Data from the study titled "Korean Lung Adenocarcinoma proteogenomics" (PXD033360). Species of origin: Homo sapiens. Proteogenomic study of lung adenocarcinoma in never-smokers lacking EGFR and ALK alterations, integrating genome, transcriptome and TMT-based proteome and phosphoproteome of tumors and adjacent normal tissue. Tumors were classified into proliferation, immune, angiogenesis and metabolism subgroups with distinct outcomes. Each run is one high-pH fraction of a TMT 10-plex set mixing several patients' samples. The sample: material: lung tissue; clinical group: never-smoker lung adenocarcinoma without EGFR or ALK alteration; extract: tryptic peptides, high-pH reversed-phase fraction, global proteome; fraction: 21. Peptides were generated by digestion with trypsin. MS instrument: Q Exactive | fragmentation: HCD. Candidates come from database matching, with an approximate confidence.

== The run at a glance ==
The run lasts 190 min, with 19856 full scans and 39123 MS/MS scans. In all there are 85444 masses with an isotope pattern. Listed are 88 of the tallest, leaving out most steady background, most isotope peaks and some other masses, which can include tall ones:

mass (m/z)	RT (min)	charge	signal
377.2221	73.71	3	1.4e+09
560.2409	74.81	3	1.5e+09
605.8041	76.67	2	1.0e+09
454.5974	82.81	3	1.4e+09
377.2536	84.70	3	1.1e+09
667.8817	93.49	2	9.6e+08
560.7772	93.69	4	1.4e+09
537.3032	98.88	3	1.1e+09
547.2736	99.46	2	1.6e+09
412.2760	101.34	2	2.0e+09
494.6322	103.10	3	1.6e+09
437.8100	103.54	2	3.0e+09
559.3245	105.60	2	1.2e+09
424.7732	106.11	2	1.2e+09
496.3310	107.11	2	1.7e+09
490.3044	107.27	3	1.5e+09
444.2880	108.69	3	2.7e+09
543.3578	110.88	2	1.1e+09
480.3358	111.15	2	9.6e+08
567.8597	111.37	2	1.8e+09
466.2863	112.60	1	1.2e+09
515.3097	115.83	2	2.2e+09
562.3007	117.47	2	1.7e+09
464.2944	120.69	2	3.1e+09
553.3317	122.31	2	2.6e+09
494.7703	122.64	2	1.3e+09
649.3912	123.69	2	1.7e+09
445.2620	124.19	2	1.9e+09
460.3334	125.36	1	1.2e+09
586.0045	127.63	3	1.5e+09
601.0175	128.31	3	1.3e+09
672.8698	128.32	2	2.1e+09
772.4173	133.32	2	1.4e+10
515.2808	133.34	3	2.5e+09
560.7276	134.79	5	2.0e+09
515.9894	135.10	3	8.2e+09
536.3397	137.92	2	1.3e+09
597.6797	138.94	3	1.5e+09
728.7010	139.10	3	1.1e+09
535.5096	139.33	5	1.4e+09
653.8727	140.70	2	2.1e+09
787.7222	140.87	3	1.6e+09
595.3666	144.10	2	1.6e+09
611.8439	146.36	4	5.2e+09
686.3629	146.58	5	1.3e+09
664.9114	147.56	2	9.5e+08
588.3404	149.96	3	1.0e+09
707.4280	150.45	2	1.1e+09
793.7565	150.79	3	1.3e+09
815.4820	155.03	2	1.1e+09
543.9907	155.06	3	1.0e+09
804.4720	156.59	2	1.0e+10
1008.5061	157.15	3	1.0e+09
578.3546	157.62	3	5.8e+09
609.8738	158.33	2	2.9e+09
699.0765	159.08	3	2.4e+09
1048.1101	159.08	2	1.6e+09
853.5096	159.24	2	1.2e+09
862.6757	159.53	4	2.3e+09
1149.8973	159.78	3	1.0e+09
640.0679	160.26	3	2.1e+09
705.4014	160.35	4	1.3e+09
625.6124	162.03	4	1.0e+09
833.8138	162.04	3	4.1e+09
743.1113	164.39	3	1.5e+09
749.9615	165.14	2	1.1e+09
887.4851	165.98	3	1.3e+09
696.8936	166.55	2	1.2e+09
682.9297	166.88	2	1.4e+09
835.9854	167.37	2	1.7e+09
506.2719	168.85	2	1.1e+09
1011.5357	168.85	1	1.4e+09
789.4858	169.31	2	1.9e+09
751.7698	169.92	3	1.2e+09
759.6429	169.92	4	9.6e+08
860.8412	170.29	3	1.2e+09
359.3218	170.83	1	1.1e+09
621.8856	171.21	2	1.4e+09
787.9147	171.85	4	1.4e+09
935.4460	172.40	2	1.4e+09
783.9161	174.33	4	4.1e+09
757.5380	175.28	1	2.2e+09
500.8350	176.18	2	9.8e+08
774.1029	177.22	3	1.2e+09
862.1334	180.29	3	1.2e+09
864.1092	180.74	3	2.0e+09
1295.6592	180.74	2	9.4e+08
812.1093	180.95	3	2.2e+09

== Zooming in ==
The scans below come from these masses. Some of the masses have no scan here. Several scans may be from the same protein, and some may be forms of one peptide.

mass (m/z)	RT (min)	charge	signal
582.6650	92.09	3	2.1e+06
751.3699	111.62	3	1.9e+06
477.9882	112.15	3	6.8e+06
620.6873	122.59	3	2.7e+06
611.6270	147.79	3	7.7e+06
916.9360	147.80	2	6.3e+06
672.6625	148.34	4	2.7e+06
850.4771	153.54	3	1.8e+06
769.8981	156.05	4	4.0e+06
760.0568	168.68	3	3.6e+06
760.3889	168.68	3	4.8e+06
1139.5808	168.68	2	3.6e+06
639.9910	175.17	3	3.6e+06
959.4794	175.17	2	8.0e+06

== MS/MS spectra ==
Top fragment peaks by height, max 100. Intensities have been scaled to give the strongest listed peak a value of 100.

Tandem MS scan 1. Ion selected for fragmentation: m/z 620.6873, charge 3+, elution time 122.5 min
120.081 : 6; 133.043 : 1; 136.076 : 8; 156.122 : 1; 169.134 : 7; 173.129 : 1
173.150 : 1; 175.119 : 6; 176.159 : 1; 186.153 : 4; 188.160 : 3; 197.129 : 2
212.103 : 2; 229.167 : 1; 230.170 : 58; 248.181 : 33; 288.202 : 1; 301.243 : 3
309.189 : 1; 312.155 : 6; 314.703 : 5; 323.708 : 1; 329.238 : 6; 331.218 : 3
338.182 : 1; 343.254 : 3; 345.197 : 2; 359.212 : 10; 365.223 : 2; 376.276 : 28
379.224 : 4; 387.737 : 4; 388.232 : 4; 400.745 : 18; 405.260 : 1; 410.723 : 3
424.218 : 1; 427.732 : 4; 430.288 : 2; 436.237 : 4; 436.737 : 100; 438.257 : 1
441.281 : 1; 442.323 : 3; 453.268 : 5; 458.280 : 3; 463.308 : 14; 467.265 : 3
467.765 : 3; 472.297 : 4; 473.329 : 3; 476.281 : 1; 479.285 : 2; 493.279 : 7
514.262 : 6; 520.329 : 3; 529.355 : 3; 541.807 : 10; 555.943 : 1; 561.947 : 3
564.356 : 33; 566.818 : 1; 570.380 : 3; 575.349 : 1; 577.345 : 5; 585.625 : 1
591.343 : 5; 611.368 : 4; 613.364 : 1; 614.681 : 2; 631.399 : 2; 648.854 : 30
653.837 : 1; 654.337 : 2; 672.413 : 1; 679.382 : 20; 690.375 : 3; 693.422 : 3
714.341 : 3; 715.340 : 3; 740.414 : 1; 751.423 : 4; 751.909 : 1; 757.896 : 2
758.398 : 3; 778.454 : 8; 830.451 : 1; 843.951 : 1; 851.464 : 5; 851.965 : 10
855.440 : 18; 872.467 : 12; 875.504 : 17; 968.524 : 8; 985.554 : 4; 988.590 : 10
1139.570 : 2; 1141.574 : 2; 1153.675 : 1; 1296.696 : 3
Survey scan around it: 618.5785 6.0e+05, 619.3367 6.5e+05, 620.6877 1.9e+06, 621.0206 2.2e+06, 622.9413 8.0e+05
What each peak is: 376.276: y1, 463.308: y2, 564.356: y3, 679.382: y4, 778.454: y5, 875.504: y6, 438.257: y6²⁺, 988.590: y7, 751.423: y11²⁺, 359.212: b1, 472.297: b2, 314.703: b3²⁺, 379.224: b4²⁺, 872.467: b5, 436.737: b5²⁺, 985.554: b6, 493.279: b6²⁺, 541.807: b7²⁺, 591.343: b8²⁺, 1296.696: b9, 648.854: b9²⁺, 611.368: b3-NH3, 740.414: b4-NH3, 855.440: b5-NH3, 427.732: b5-H2O²⁺, 968.524: b6-NH3, 690.375: b10-H2O²⁺, 331.218: a1, 614.681: precursor-H2O³⁺, 169.134: internal-PV-CO, 197.129: internal-PV, 312.155: internal-PVN(deam), 514.262: internal-IRED, 230.170: tag ion
Candidate: (tmt)-EIREDLPVN(deam)TSK(tmt)
P(correct): 99%
Alternatives: none close
From: Protein LYRIC (MTDH, Q86UE4)

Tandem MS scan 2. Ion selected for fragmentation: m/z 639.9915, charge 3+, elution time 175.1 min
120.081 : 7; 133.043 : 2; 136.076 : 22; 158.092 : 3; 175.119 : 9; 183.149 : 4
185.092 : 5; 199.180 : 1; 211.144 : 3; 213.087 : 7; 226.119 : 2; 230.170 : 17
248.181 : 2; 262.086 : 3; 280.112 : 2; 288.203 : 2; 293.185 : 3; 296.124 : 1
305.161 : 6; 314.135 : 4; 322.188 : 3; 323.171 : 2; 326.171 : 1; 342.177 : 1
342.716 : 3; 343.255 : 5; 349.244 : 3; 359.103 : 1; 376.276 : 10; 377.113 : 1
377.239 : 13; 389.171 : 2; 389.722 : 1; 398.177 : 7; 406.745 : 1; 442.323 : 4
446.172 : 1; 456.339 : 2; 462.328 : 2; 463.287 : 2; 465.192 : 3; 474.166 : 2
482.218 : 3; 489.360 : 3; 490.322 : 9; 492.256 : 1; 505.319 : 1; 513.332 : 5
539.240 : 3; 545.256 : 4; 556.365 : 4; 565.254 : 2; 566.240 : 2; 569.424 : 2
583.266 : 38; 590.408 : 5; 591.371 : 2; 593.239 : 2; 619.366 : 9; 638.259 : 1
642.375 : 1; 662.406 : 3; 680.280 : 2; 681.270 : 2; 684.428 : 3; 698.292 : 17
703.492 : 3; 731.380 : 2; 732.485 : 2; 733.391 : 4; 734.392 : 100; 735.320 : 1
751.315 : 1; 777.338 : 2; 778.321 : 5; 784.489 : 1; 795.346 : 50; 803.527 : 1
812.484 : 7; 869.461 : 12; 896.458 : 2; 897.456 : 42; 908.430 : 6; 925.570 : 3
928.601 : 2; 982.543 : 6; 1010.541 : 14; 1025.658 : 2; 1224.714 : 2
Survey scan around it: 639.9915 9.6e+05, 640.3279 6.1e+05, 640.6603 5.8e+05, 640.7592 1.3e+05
What each peak is: 175.119: y1, 322.188: y2, 482.218: y3, 583.266: y4, 698.292: y5, 795.346: y6, 398.177: y6²⁺, 908.430: y7, 377.239: b1, 490.322: b2, 619.366: b3, 734.392: b4, 897.456: b5, 1010.541: b6, 158.092: y1-NH3, 305.161: y2-NH3, 465.192: y3-NH3, 565.254: y4-H2O, 566.240: y4-NH3, 680.280: y5-H2O, 681.270: y5-NH3, 777.338: y6-H2O, 778.321: y6-NH3, 389.171: y6-H2O²⁺, 349.244: a1, 462.328: a2, 591.371: a3, 869.461: a5, 982.543: a6, 183.149: internal-LP-CO, 185.092: internal-PD-CO, 211.144: internal-LP, 213.087: internal-PD, 262.086: internal-TC(cam), 296.124: internal-PDT-H2O, 314.135: internal-PDT, 326.171: internal-LPD, 359.103: internal-DTC(cam)-H2O, 377.113: internal-DTC(cam), 474.166: internal-PDTC(cam), 120.081: immonium F, 133.043: immonium C(cam), 136.076: immonium Y, 230.170: tag ion
Candidate: (tmt)-FIEDYLLPDTC(cam)FR
P(correct): 99%
Alternatives: none close
From: 2'-5'-oligoadenylate synthase 1 (OAS1, P00973)

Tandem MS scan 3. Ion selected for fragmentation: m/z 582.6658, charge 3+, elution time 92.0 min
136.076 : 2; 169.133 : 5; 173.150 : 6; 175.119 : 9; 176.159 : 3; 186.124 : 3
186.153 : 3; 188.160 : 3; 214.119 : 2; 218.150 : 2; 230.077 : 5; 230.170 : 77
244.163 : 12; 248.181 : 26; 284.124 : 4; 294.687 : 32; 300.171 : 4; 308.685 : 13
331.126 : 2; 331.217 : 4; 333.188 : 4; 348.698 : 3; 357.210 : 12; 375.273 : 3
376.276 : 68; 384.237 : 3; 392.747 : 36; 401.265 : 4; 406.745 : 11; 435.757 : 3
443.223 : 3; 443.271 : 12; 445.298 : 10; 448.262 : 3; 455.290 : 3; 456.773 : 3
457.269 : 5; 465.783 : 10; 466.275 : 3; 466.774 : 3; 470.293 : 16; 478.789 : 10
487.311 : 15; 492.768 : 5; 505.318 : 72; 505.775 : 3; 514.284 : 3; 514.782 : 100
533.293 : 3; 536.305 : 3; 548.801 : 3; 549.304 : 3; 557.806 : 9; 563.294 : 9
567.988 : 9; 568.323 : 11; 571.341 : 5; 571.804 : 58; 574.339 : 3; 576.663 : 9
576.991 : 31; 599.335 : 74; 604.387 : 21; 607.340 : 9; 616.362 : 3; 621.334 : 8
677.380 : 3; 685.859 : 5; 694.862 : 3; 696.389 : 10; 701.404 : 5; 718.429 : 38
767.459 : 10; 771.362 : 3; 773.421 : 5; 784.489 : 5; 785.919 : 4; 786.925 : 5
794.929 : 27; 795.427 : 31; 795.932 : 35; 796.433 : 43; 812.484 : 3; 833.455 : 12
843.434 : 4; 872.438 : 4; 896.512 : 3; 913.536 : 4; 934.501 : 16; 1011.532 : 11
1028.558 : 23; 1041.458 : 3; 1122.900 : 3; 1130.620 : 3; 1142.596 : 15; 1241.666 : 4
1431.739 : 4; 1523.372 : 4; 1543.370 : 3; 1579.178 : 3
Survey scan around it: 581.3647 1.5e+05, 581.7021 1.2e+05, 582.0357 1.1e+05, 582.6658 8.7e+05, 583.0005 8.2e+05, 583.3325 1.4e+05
What each peak is: 376.276: y1, 505.318: y2, 604.387: y3, 718.429: y4, 833.455: y5, 934.501: y6, 1130.620: y8, 331.217: b1, 244.163: b2²⁺, 616.362: b3, 308.685: b3²⁺, 357.210: b4²⁺, 812.484: b5, 406.745: b5²⁺, 913.536: b6, 457.269: b6²⁺, 1028.558: b7, 514.782: b7²⁺, 1142.596: b8, 571.804: b8²⁺, 1241.666: b9, 621.334: b9²⁺, 685.859: b10²⁺, 487.311: y2-H2O, 701.404: y4-NH3, 470.293: b2-NH3, 599.335: b3-NH3, 300.171: b3-NH3²⁺, 696.389: b4-NH3, 348.698: b4-NH3²⁺, 896.512: b6-NH3, 448.262: b6-H2O²⁺, 1011.532: b7-NH3, 505.775: b7-H2O²⁺, 563.294: b8-NH3²⁺, 784.489: a5, 576.663: precursor-H2O³⁺, 576.991: precursor-NH3³⁺, 186.124: internal-NV-CO, 214.119: internal-NV, 230.077: internal-DN, 331.126: internal-TDN, 230.170: tag ion
Candidate: (tmt)-TREPVTDNVEK(tmt)
P(correct): 99%
Alternatives: none close
From: ATPase MORC2 (MORC2, Q9Y6X9)

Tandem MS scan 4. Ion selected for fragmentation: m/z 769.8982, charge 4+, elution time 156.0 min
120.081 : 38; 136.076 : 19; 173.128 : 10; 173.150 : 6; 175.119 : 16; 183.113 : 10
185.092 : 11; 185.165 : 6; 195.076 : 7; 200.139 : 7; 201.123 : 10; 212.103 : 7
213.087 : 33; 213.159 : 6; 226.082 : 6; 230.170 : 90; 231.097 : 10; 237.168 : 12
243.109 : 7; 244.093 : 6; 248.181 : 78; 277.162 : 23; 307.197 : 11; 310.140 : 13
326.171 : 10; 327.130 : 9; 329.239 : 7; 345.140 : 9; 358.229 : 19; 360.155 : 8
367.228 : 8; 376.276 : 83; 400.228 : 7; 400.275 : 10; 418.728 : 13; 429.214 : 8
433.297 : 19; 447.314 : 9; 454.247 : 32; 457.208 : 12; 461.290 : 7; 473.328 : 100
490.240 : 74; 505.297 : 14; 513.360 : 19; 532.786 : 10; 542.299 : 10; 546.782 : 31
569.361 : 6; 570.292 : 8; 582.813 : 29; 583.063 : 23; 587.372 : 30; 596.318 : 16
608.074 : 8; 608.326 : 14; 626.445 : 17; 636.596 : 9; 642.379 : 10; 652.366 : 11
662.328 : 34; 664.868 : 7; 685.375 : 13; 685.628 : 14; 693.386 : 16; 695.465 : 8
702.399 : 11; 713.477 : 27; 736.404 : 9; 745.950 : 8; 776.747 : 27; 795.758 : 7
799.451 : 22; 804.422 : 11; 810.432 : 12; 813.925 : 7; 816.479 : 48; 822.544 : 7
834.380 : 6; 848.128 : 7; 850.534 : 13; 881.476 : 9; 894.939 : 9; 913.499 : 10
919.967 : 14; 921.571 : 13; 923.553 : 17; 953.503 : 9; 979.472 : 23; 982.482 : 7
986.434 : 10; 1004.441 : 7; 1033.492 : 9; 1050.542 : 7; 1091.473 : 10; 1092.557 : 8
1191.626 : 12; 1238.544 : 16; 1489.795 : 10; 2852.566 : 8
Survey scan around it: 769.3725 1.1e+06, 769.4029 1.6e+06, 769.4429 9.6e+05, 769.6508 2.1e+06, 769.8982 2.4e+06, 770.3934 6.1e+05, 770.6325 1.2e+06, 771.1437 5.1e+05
What each peak is: 376.276: y1, 473.328: y2, 237.168: y2²⁺, 587.372: y3, 702.399: y4, 799.451: y5, 400.228: y5²⁺, 913.499: y6, 358.229: b1, 505.297: b2, 652.366: b3, 569.361: y3-H2O, 685.375: y4-NH3, 979.472: b6-CH4SO, 1092.557: b7-CH4SO, 1191.626: b8-CH4SO, 1489.795: b11-CH4SO, 326.171: internal-PDI, 327.130: internal-NPD, 120.081: immonium F, 230.170: tag ion
Candidate: (tmt)-QFFM(ox)EDIVLANHPDIFNPDNPK(tmt) as its M+1 isotope
P(correct): 80%
Alternatives: none close
From: Double-strand break repair protein MRE11 (MRE11, P49959), if the peptide is right

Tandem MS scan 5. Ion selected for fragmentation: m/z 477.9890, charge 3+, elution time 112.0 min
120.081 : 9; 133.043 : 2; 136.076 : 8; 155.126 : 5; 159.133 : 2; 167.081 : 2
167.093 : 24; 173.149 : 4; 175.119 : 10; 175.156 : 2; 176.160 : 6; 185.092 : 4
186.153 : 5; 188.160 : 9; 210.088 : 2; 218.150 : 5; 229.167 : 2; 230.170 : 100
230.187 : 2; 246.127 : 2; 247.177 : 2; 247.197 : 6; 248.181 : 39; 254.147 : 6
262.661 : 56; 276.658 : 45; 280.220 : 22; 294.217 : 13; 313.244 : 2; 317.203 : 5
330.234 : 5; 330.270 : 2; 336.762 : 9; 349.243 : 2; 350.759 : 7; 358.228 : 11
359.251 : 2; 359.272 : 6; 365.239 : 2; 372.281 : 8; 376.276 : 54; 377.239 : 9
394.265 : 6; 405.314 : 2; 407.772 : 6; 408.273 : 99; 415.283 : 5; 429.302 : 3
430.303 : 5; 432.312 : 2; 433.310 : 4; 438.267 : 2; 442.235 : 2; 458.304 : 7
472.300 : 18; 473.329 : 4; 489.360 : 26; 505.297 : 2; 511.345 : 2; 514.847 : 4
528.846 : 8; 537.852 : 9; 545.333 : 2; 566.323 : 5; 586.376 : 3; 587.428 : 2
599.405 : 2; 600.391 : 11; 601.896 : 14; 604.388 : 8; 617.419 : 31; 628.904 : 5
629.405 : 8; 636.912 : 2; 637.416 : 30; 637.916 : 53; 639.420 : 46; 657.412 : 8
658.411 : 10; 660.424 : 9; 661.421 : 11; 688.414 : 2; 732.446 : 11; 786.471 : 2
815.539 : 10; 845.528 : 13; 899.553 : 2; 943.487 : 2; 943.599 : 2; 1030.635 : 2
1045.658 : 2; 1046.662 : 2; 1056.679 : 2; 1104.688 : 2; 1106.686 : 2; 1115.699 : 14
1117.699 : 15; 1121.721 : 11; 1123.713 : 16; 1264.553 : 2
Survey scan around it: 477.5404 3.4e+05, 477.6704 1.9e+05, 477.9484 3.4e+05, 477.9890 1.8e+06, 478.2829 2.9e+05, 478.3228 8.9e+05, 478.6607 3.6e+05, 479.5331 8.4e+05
What each peak is: 376.276: y1, 617.419: y4, 732.446: y5, 845.528: y6, 587.428: b1, 294.217: b1²⁺, 350.759: b2²⁺, 815.539: b3, 408.273: b3²⁺, 1056.679: b6, 528.846: b6²⁺, 359.251: y1-NH3, 429.302: y2-H2O, 599.405: y4-H2O, 600.391: y4-NH3, 230.170: tag ion
Candidate: (tmt)-K(tmt)LDGLAK(tmt)
P(correct): 60%
Alternatives: (tmt)-K(tmt)LDGALK(tmt), probability 20%
From: Coiled-coil domain-containing protein 136 (CCDC136, Q96JN2) (or a close relative), if the peptide is right

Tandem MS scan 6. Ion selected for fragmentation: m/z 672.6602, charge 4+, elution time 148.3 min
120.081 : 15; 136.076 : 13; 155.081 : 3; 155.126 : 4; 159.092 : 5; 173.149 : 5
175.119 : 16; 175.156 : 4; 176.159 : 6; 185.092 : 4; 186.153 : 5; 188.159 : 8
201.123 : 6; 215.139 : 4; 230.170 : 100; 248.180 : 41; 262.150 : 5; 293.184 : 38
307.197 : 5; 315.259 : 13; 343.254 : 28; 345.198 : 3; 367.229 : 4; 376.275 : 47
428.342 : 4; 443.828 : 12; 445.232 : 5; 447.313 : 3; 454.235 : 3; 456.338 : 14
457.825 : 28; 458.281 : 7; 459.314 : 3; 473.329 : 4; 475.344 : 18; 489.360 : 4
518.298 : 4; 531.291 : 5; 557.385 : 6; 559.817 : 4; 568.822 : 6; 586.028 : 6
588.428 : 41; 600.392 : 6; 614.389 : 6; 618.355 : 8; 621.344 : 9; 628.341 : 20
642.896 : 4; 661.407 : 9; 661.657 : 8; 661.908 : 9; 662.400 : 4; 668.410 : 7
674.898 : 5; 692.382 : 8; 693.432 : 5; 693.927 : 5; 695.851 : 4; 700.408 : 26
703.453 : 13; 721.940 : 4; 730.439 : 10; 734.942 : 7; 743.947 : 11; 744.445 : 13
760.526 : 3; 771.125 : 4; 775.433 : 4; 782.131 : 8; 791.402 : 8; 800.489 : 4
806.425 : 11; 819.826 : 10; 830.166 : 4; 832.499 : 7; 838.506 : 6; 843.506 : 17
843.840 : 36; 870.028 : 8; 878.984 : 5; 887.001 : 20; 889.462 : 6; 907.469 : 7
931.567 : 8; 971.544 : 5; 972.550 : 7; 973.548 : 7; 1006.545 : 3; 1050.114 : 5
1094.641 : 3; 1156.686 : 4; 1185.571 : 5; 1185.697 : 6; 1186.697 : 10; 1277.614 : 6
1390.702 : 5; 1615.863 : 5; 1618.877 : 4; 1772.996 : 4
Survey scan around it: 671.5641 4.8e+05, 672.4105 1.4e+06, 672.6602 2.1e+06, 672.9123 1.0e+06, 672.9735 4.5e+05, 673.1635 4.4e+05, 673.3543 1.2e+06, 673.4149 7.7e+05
What each peak is: 376.275: y1, 475.344: y2, 588.428: y3, 703.453: y4, 832.499: y5, 931.567: y6, 730.439: y11²⁺, 1772.996: y14, 887.001: y14²⁺, 744.445: y16³⁺, 782.131: y17³⁺, 343.254: b1, 456.338: b2, 557.385: b3, 457.825: b4²⁺, 614.389: b7²⁺, 642.896: b8²⁺, 743.947: b10²⁺, 800.489: b11²⁺, 586.028: b12³⁺, 1050.114: b15²⁺, 700.408: b15³⁺, 771.125: b17³⁺, 734.942: b10-H2O²⁺, 870.028: b12-NH3²⁺, 315.259: a1, 428.342: a2, 230.170: tag ion
Candidate: (tmt)-LITK(tmt)PSEGTTLRVEDLVK(tmt) as its M+1 isotope
P(correct): 90%
Alternatives: none close
From: Double-strand break repair protein MRE11 (MRE11, P49959)

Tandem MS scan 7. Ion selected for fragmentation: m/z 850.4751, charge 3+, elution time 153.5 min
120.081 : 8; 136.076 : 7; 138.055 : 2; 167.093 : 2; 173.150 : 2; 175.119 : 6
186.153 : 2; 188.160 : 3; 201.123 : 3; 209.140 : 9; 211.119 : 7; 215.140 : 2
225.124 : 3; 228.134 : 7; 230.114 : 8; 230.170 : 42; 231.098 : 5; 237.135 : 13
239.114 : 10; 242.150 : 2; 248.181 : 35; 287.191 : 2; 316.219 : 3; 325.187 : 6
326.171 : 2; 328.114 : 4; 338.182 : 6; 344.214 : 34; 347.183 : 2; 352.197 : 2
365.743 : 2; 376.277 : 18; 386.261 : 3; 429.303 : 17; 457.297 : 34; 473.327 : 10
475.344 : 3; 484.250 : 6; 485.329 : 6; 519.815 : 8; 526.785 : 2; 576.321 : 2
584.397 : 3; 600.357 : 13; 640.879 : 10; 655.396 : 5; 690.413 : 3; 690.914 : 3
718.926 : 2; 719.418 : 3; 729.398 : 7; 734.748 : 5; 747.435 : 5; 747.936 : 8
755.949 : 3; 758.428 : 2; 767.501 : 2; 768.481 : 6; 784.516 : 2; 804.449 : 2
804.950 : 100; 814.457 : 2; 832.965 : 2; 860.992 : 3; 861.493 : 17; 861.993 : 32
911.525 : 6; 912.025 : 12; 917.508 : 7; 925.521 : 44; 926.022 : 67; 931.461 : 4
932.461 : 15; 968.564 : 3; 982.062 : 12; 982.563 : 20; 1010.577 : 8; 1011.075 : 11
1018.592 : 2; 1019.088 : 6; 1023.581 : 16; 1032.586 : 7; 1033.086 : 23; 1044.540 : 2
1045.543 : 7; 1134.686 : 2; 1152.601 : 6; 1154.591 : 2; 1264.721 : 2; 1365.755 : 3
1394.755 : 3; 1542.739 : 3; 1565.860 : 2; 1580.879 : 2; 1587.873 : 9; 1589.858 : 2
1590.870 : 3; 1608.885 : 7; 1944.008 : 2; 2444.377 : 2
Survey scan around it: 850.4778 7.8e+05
What each peak is: 484.250: y4, 344.214: b1, 457.297: b2, 655.396: b4, 768.481: b5, 519.815: b7²⁺, 640.879: b9²⁺, 690.413: b10²⁺, 718.926: b11²⁺, 747.435: b12²⁺, 1608.885: b13, 804.950: b13²⁺, 861.493: b14²⁺, 925.521: b15²⁺, 982.062: b16²⁺, 1032.586: b17²⁺, 230.114: y2-H2O, 231.098: y2-NH3, 1134.686: b8-NH3, 1590.870: b13-H2O, 1023.581: b17-H2O²⁺, 316.219: a1, 429.303: a2, 338.182: internal-THV, 352.197: internal-LTH, 230.170: tag ion, 690.914: b10²⁺ 13C, 747.936: b12²⁺ 13C, 861.993: b14²⁺ 13C, 926.022: b15²⁺ 13C, 982.563: b16²⁺ 13C, 1033.086: b17²⁺ 13C
Candidate: (tmt)-NLPTINRLEVGGDIQLTHVQT as its M+2 isotope
P(correct): 99%
Alternatives: none close
From: Galectin-9 (LGALS9, O00182)

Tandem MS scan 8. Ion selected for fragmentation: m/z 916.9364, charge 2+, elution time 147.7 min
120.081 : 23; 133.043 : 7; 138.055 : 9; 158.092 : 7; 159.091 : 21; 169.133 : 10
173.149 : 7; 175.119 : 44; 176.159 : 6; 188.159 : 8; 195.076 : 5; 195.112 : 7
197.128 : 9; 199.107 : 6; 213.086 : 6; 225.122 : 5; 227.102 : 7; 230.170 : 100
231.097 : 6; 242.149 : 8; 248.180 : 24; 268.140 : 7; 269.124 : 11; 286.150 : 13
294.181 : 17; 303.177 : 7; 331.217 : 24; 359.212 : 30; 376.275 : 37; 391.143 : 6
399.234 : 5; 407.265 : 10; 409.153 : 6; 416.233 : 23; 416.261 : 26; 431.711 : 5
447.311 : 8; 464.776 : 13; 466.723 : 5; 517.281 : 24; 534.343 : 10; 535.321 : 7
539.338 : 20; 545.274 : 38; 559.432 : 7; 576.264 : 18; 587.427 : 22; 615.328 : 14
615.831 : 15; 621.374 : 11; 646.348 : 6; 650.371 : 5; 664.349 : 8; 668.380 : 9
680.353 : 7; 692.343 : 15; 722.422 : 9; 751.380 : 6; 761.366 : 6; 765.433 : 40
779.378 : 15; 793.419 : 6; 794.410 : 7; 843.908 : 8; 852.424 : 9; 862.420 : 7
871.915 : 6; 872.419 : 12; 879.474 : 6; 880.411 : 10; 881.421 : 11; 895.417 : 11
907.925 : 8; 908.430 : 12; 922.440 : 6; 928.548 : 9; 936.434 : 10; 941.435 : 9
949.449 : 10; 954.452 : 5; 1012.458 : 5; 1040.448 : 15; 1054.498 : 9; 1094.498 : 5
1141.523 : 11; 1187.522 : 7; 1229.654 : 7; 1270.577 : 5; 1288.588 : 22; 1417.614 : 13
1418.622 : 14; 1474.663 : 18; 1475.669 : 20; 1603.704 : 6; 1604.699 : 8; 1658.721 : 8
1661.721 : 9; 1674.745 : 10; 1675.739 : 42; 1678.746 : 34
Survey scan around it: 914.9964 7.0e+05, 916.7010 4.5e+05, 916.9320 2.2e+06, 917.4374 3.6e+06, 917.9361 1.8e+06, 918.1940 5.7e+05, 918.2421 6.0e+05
What each peak is: 175.119: y1, 303.177: y2, 416.261: y3, 646.348: y5, 793.419: y6, 1054.498: y8, 1141.523: y9, 1474.663: y12, 359.212: b1, 416.233: b2, 545.274: b3, 692.343: b4, 779.378: b5, 1040.448: b7, 1187.522: b8, 1417.614: b10, 158.092: y1-NH3, 286.150: y2-NH3, 399.234: y3-NH3, 936.434: y7-NH3, 761.366: b5-H2O, 862.420: b6-H2O, 331.217: a1, 517.281: a3, 664.349: a4, 751.380: a5, 1012.458: a7, 907.925: precursor-H2O²⁺, 908.430: precursor-NH3²⁺, 391.143: internal-TC(cam)F-H2O, 409.153: internal-TC(cam)F, 120.081: immonium F, 133.043: immonium C(cam), 230.170: tag ion, 1418.622: b10 13C, 1475.669: y12 13C
Candidate: (tmt)-EGEFSTC(cam)FTELQR
P(correct): 99%
Alternatives: none close
From: 2'-5'-oligoadenylate synthase 1 (OAS1, P00973)

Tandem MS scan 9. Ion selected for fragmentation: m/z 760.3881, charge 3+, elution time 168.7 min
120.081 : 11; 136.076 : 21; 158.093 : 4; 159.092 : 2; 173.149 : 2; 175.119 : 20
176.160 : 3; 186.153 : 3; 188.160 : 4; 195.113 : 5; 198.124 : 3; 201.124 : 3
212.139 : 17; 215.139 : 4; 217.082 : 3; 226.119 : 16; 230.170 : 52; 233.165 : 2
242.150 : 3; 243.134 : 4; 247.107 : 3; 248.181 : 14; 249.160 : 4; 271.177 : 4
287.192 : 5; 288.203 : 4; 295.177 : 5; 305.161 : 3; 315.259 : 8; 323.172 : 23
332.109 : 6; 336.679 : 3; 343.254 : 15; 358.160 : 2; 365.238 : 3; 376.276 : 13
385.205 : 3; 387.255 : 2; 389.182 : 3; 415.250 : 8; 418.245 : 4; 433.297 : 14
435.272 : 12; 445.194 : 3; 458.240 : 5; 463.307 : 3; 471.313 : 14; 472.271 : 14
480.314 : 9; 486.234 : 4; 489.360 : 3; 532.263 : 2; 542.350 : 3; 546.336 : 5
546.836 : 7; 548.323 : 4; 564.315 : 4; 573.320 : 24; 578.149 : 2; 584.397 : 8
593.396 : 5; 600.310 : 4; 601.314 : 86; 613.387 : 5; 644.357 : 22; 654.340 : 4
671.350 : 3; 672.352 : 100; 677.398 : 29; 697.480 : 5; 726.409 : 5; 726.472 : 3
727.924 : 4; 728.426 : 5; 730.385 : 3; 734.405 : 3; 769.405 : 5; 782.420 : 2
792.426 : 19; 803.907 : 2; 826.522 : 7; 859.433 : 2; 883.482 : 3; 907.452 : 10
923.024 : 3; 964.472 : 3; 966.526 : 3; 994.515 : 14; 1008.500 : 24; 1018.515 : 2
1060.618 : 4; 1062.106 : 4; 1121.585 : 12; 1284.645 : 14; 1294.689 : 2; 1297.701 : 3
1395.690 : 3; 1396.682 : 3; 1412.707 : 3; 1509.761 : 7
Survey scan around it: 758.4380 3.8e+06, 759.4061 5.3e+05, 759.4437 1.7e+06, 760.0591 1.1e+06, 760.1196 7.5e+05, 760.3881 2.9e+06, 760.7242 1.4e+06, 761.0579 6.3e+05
What each peak is: 175.119: y1, 288.203: y2, 435.272: y3, 564.315: y4, 677.398: y5, 792.426: y6, 907.452: y7, 1008.500: y8, 1121.585: y9, 1284.645: y10, 1412.707: y11, 1509.761: y12, 803.907: y13²⁺, 287.192: b1, 415.250: b2, 472.271: b3, 601.314: b4, 672.352: b5, 769.405: b6, 994.515: b8, 158.093: y1-NH3, 271.177: y2-NH3, 418.245: y3-NH3, 1395.690: y11-NH3, 654.340: b5-H2O, 387.255: a2, 573.320: a4, 644.357: a5, 966.526: a8, 195.113: internal-PP, 198.124: internal-PQ-CO, 215.139: internal-LT, 217.082: internal-TD, 226.119: internal-PQ, 243.134: internal-LE, 323.172: internal-PPQ, 332.109: internal-TDD, 358.160: internal-DLE, 389.182: internal-PQY, 445.194: internal-LTDD, 486.234: internal-PPQY, 120.081: immonium F, 136.076: immonium Y, 230.170: tag ion, 1396.682: y11-NH3 13C
Candidate: (tmt)-GQGEAPPQYLTDDLEFLR as its M+1 isotope
P(correct): 99%
Alternatives: none close
From: Transforming acidic coiled-coil-containing protein 2 (TACC2, O95359)

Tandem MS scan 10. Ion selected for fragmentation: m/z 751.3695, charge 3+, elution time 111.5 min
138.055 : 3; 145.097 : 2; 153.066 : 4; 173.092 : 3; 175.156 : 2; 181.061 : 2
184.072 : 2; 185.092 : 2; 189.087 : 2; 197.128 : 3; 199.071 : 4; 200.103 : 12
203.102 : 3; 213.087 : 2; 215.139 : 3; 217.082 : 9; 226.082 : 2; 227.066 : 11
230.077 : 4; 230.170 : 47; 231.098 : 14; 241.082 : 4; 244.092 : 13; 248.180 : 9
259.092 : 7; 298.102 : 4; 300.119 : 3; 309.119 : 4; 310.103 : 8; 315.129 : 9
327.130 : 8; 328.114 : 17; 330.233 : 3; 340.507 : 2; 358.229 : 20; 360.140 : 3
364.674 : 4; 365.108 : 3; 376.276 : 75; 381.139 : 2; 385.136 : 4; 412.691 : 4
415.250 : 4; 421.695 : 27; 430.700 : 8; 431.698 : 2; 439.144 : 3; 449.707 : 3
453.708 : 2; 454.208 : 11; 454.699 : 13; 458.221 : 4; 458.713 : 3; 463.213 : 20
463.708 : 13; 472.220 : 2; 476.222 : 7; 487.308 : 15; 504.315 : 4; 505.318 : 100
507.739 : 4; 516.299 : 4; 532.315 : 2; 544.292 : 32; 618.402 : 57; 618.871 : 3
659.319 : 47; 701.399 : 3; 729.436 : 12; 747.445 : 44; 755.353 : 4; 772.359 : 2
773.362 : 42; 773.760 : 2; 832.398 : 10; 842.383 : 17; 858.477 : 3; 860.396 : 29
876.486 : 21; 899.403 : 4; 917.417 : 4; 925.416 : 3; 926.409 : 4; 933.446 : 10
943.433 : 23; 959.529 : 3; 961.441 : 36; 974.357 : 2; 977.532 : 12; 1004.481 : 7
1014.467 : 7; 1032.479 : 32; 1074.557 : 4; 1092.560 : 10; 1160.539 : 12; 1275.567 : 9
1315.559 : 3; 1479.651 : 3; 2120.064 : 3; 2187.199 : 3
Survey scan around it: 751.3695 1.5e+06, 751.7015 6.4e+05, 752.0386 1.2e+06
What each peak is: 376.276: y1, 505.318: y2, 618.402: y3, 747.445: y4, 876.486: y5, 977.532: y6, 1092.560: y7, 358.229: b1, 415.250: b2, 544.292: b3, 659.319: b4, 773.362: b5, 860.396: b6, 961.441: b7, 1032.479: b8, 1160.539: b9, 1275.567: b10, 487.308: y2-H2O, 729.436: y4-H2O, 858.477: y5-H2O, 959.529: y6-H2O, 1074.557: y7-H2O, 755.353: b5-H2O, 842.383: b6-H2O, 943.433: b7-H2O, 1014.467: b8-H2O, 330.233: a1, 516.299: a3, 832.398: a6, 933.446: a7, 1004.481: a8, 145.097: internal-TA-CO, 173.092: internal-TA, 189.087: internal-ST, 199.071: internal-DT-H2O, 200.103: internal-AQ, 203.102: internal-TE-CO, 213.087: internal-TE-H2O, 217.082: internal-DT, 230.077: internal-DN, 231.098: internal-TE, 241.082: internal-EE-H2O, 244.092: internal-QD, 259.092: internal-EE, 315.129: internal-AQD, 360.140: internal-TEE, 230.170: tag ion
Candidate: (tmt)-QGEDNSTAQDTEELEK(tmt)
P(correct): 99%
Alternatives: none close
From: Protein LYRIC (MTDH, Q86UE4)

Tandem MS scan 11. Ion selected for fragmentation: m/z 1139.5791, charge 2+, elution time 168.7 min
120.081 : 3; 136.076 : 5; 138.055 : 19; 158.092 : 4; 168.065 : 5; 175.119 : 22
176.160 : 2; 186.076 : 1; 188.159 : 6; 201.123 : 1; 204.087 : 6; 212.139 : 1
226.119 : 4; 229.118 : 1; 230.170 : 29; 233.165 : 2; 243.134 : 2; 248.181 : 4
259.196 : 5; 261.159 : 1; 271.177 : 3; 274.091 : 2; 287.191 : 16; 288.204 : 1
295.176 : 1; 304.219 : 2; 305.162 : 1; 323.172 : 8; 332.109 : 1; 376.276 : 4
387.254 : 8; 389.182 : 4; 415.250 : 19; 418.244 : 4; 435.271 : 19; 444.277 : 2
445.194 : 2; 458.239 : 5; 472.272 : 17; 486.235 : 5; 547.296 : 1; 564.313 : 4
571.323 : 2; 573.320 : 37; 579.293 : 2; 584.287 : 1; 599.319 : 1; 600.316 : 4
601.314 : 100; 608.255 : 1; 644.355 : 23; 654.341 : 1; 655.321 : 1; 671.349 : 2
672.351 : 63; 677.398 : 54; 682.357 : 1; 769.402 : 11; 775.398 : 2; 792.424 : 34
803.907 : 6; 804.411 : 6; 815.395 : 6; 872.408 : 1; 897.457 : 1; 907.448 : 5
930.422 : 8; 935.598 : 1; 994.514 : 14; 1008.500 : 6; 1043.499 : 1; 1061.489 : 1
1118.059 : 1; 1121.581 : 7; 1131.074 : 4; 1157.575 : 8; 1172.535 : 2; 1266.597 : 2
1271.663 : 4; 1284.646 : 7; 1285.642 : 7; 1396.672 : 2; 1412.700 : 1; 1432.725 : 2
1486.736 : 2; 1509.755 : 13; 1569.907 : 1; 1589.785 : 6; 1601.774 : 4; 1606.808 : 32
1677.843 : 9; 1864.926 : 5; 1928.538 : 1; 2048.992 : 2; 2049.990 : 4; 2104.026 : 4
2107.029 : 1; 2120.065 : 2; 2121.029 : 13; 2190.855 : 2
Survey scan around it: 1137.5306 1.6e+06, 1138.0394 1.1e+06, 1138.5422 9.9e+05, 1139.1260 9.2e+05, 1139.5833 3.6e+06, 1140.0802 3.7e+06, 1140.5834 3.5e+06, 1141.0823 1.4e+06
What each peak is: 175.119: y1, 288.204: y2, 435.271: y3, 564.313: y4, 677.398: y5, 792.424: y6, 907.448: y7, 1008.500: y8, 1121.581: y9, 1284.646: y10, 1412.700: y11, 1509.755: y12, 1606.808: y13, 803.907: y13²⁺, 1677.843: y14, 287.191: b1, 415.250: b2, 472.272: b3, 601.314: b4, 672.351: b5, 769.402: b6, 994.514: b8, 1157.575: b9, 1486.736: b12, 1601.774: b13, 2104.026: b17, 158.092: y1-NH3, 271.177: y2-NH3, 418.244: y3-NH3, 775.398: y6-NH3, 1589.785: y13-NH3, 584.287: b4-NH3, 654.341: b5-H2O, 655.321: b5-NH3, 259.196: a1, 387.254: a2, 444.277: a3, 573.320: a4, 644.355: a5, 1131.074: precursor-NH3²⁺, 201.123: internal-DL-CO, 226.119: internal-PQ, 229.118: internal-DL, 233.165: internal-FL-CO, 243.134: internal-LE, 261.159: internal-FL, 323.172: internal-PPQ, 332.109: internal-TDD, 389.182: internal-PQY, 445.194: internal-LTDD, 486.235: internal-PPQY, 599.319: internal-PPQYL, 120.081: immonium F, 136.076: immonium Y, 230.170: tag ion, 804.411: y13²⁺ 13C, 1285.642: y10 13C
Candidate: (tmt)-GQGEAPPQYLTDDLEFLR
P(correct): 99%
Alternatives: none close
From: Transforming acidic coiled-coil-containing protein 2 (TACC2, O95359)

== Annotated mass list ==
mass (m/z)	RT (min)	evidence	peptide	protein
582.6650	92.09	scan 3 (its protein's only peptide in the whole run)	(tmt)-TREPVTDNVEK(tmt)	MORC2 (rests on one peptide)
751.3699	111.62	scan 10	(tmt)-QGEDNSTAQDTEELEK(tmt)	MTDH
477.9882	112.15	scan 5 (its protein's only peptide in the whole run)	(tmt)-K(tmt)LDGLAK(tmt) (uncertain)	CCDC136 (or a close relative), if the peptide is right (rests on one peptide)
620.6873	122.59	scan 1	(tmt)-EIREDLPVN(deam)TSK(tmt)	MTDH
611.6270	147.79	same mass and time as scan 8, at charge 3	(tmt)-EGEFSTC(cam)FTELQR	OAS1
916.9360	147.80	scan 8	(tmt)-EGEFSTC(cam)FTELQR	OAS1
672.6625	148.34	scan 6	(tmt)-LITK(tmt)PSEGTTLRVEDLVK(tmt) as its M+1 isotope	MRE11
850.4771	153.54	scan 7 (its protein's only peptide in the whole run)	(tmt)-NLPTINRLEVGGDIQLTHVQT as its M+2 isotope	LGALS9 (rests on one peptide)
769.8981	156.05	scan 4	(tmt)-QFFM(ox)EDIVLANHPDIFNPDNPK(tmt) as its M+1 isotope (uncertain)	MRE11, if the peptide is right
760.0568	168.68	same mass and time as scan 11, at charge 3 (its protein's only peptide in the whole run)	(tmt)-GQGEAPPQYLTDDLEFLR	TACC2 (rests on one peptide)
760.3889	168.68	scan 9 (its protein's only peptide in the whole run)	(tmt)-GQGEAPPQYLTDDLEFLR as its M+1 isotope	TACC2 (rests on one peptide)
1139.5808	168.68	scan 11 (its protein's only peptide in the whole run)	(tmt)-GQGEAPPQYLTDDLEFLR	TACC2 (rests on one peptide)
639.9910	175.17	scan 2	(tmt)-FIEDYLLPDTC(cam)FR	OAS1
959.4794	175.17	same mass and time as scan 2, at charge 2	(tmt)-FIEDYLLPDTC(cam)FR	OAS1

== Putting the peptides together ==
- Scans 1 and 10: 2 peptides of Protein LYRIC (MTDH, Q86UE4). These scans cover residues 452-479 of its 582 residues.
- Scans 2 and 8: 2 peptides of 2'-5'-oligoadenylate synthase 1 (OAS1, P00973). These scans cover residues 15-27 and 183-195 of its 400 residues.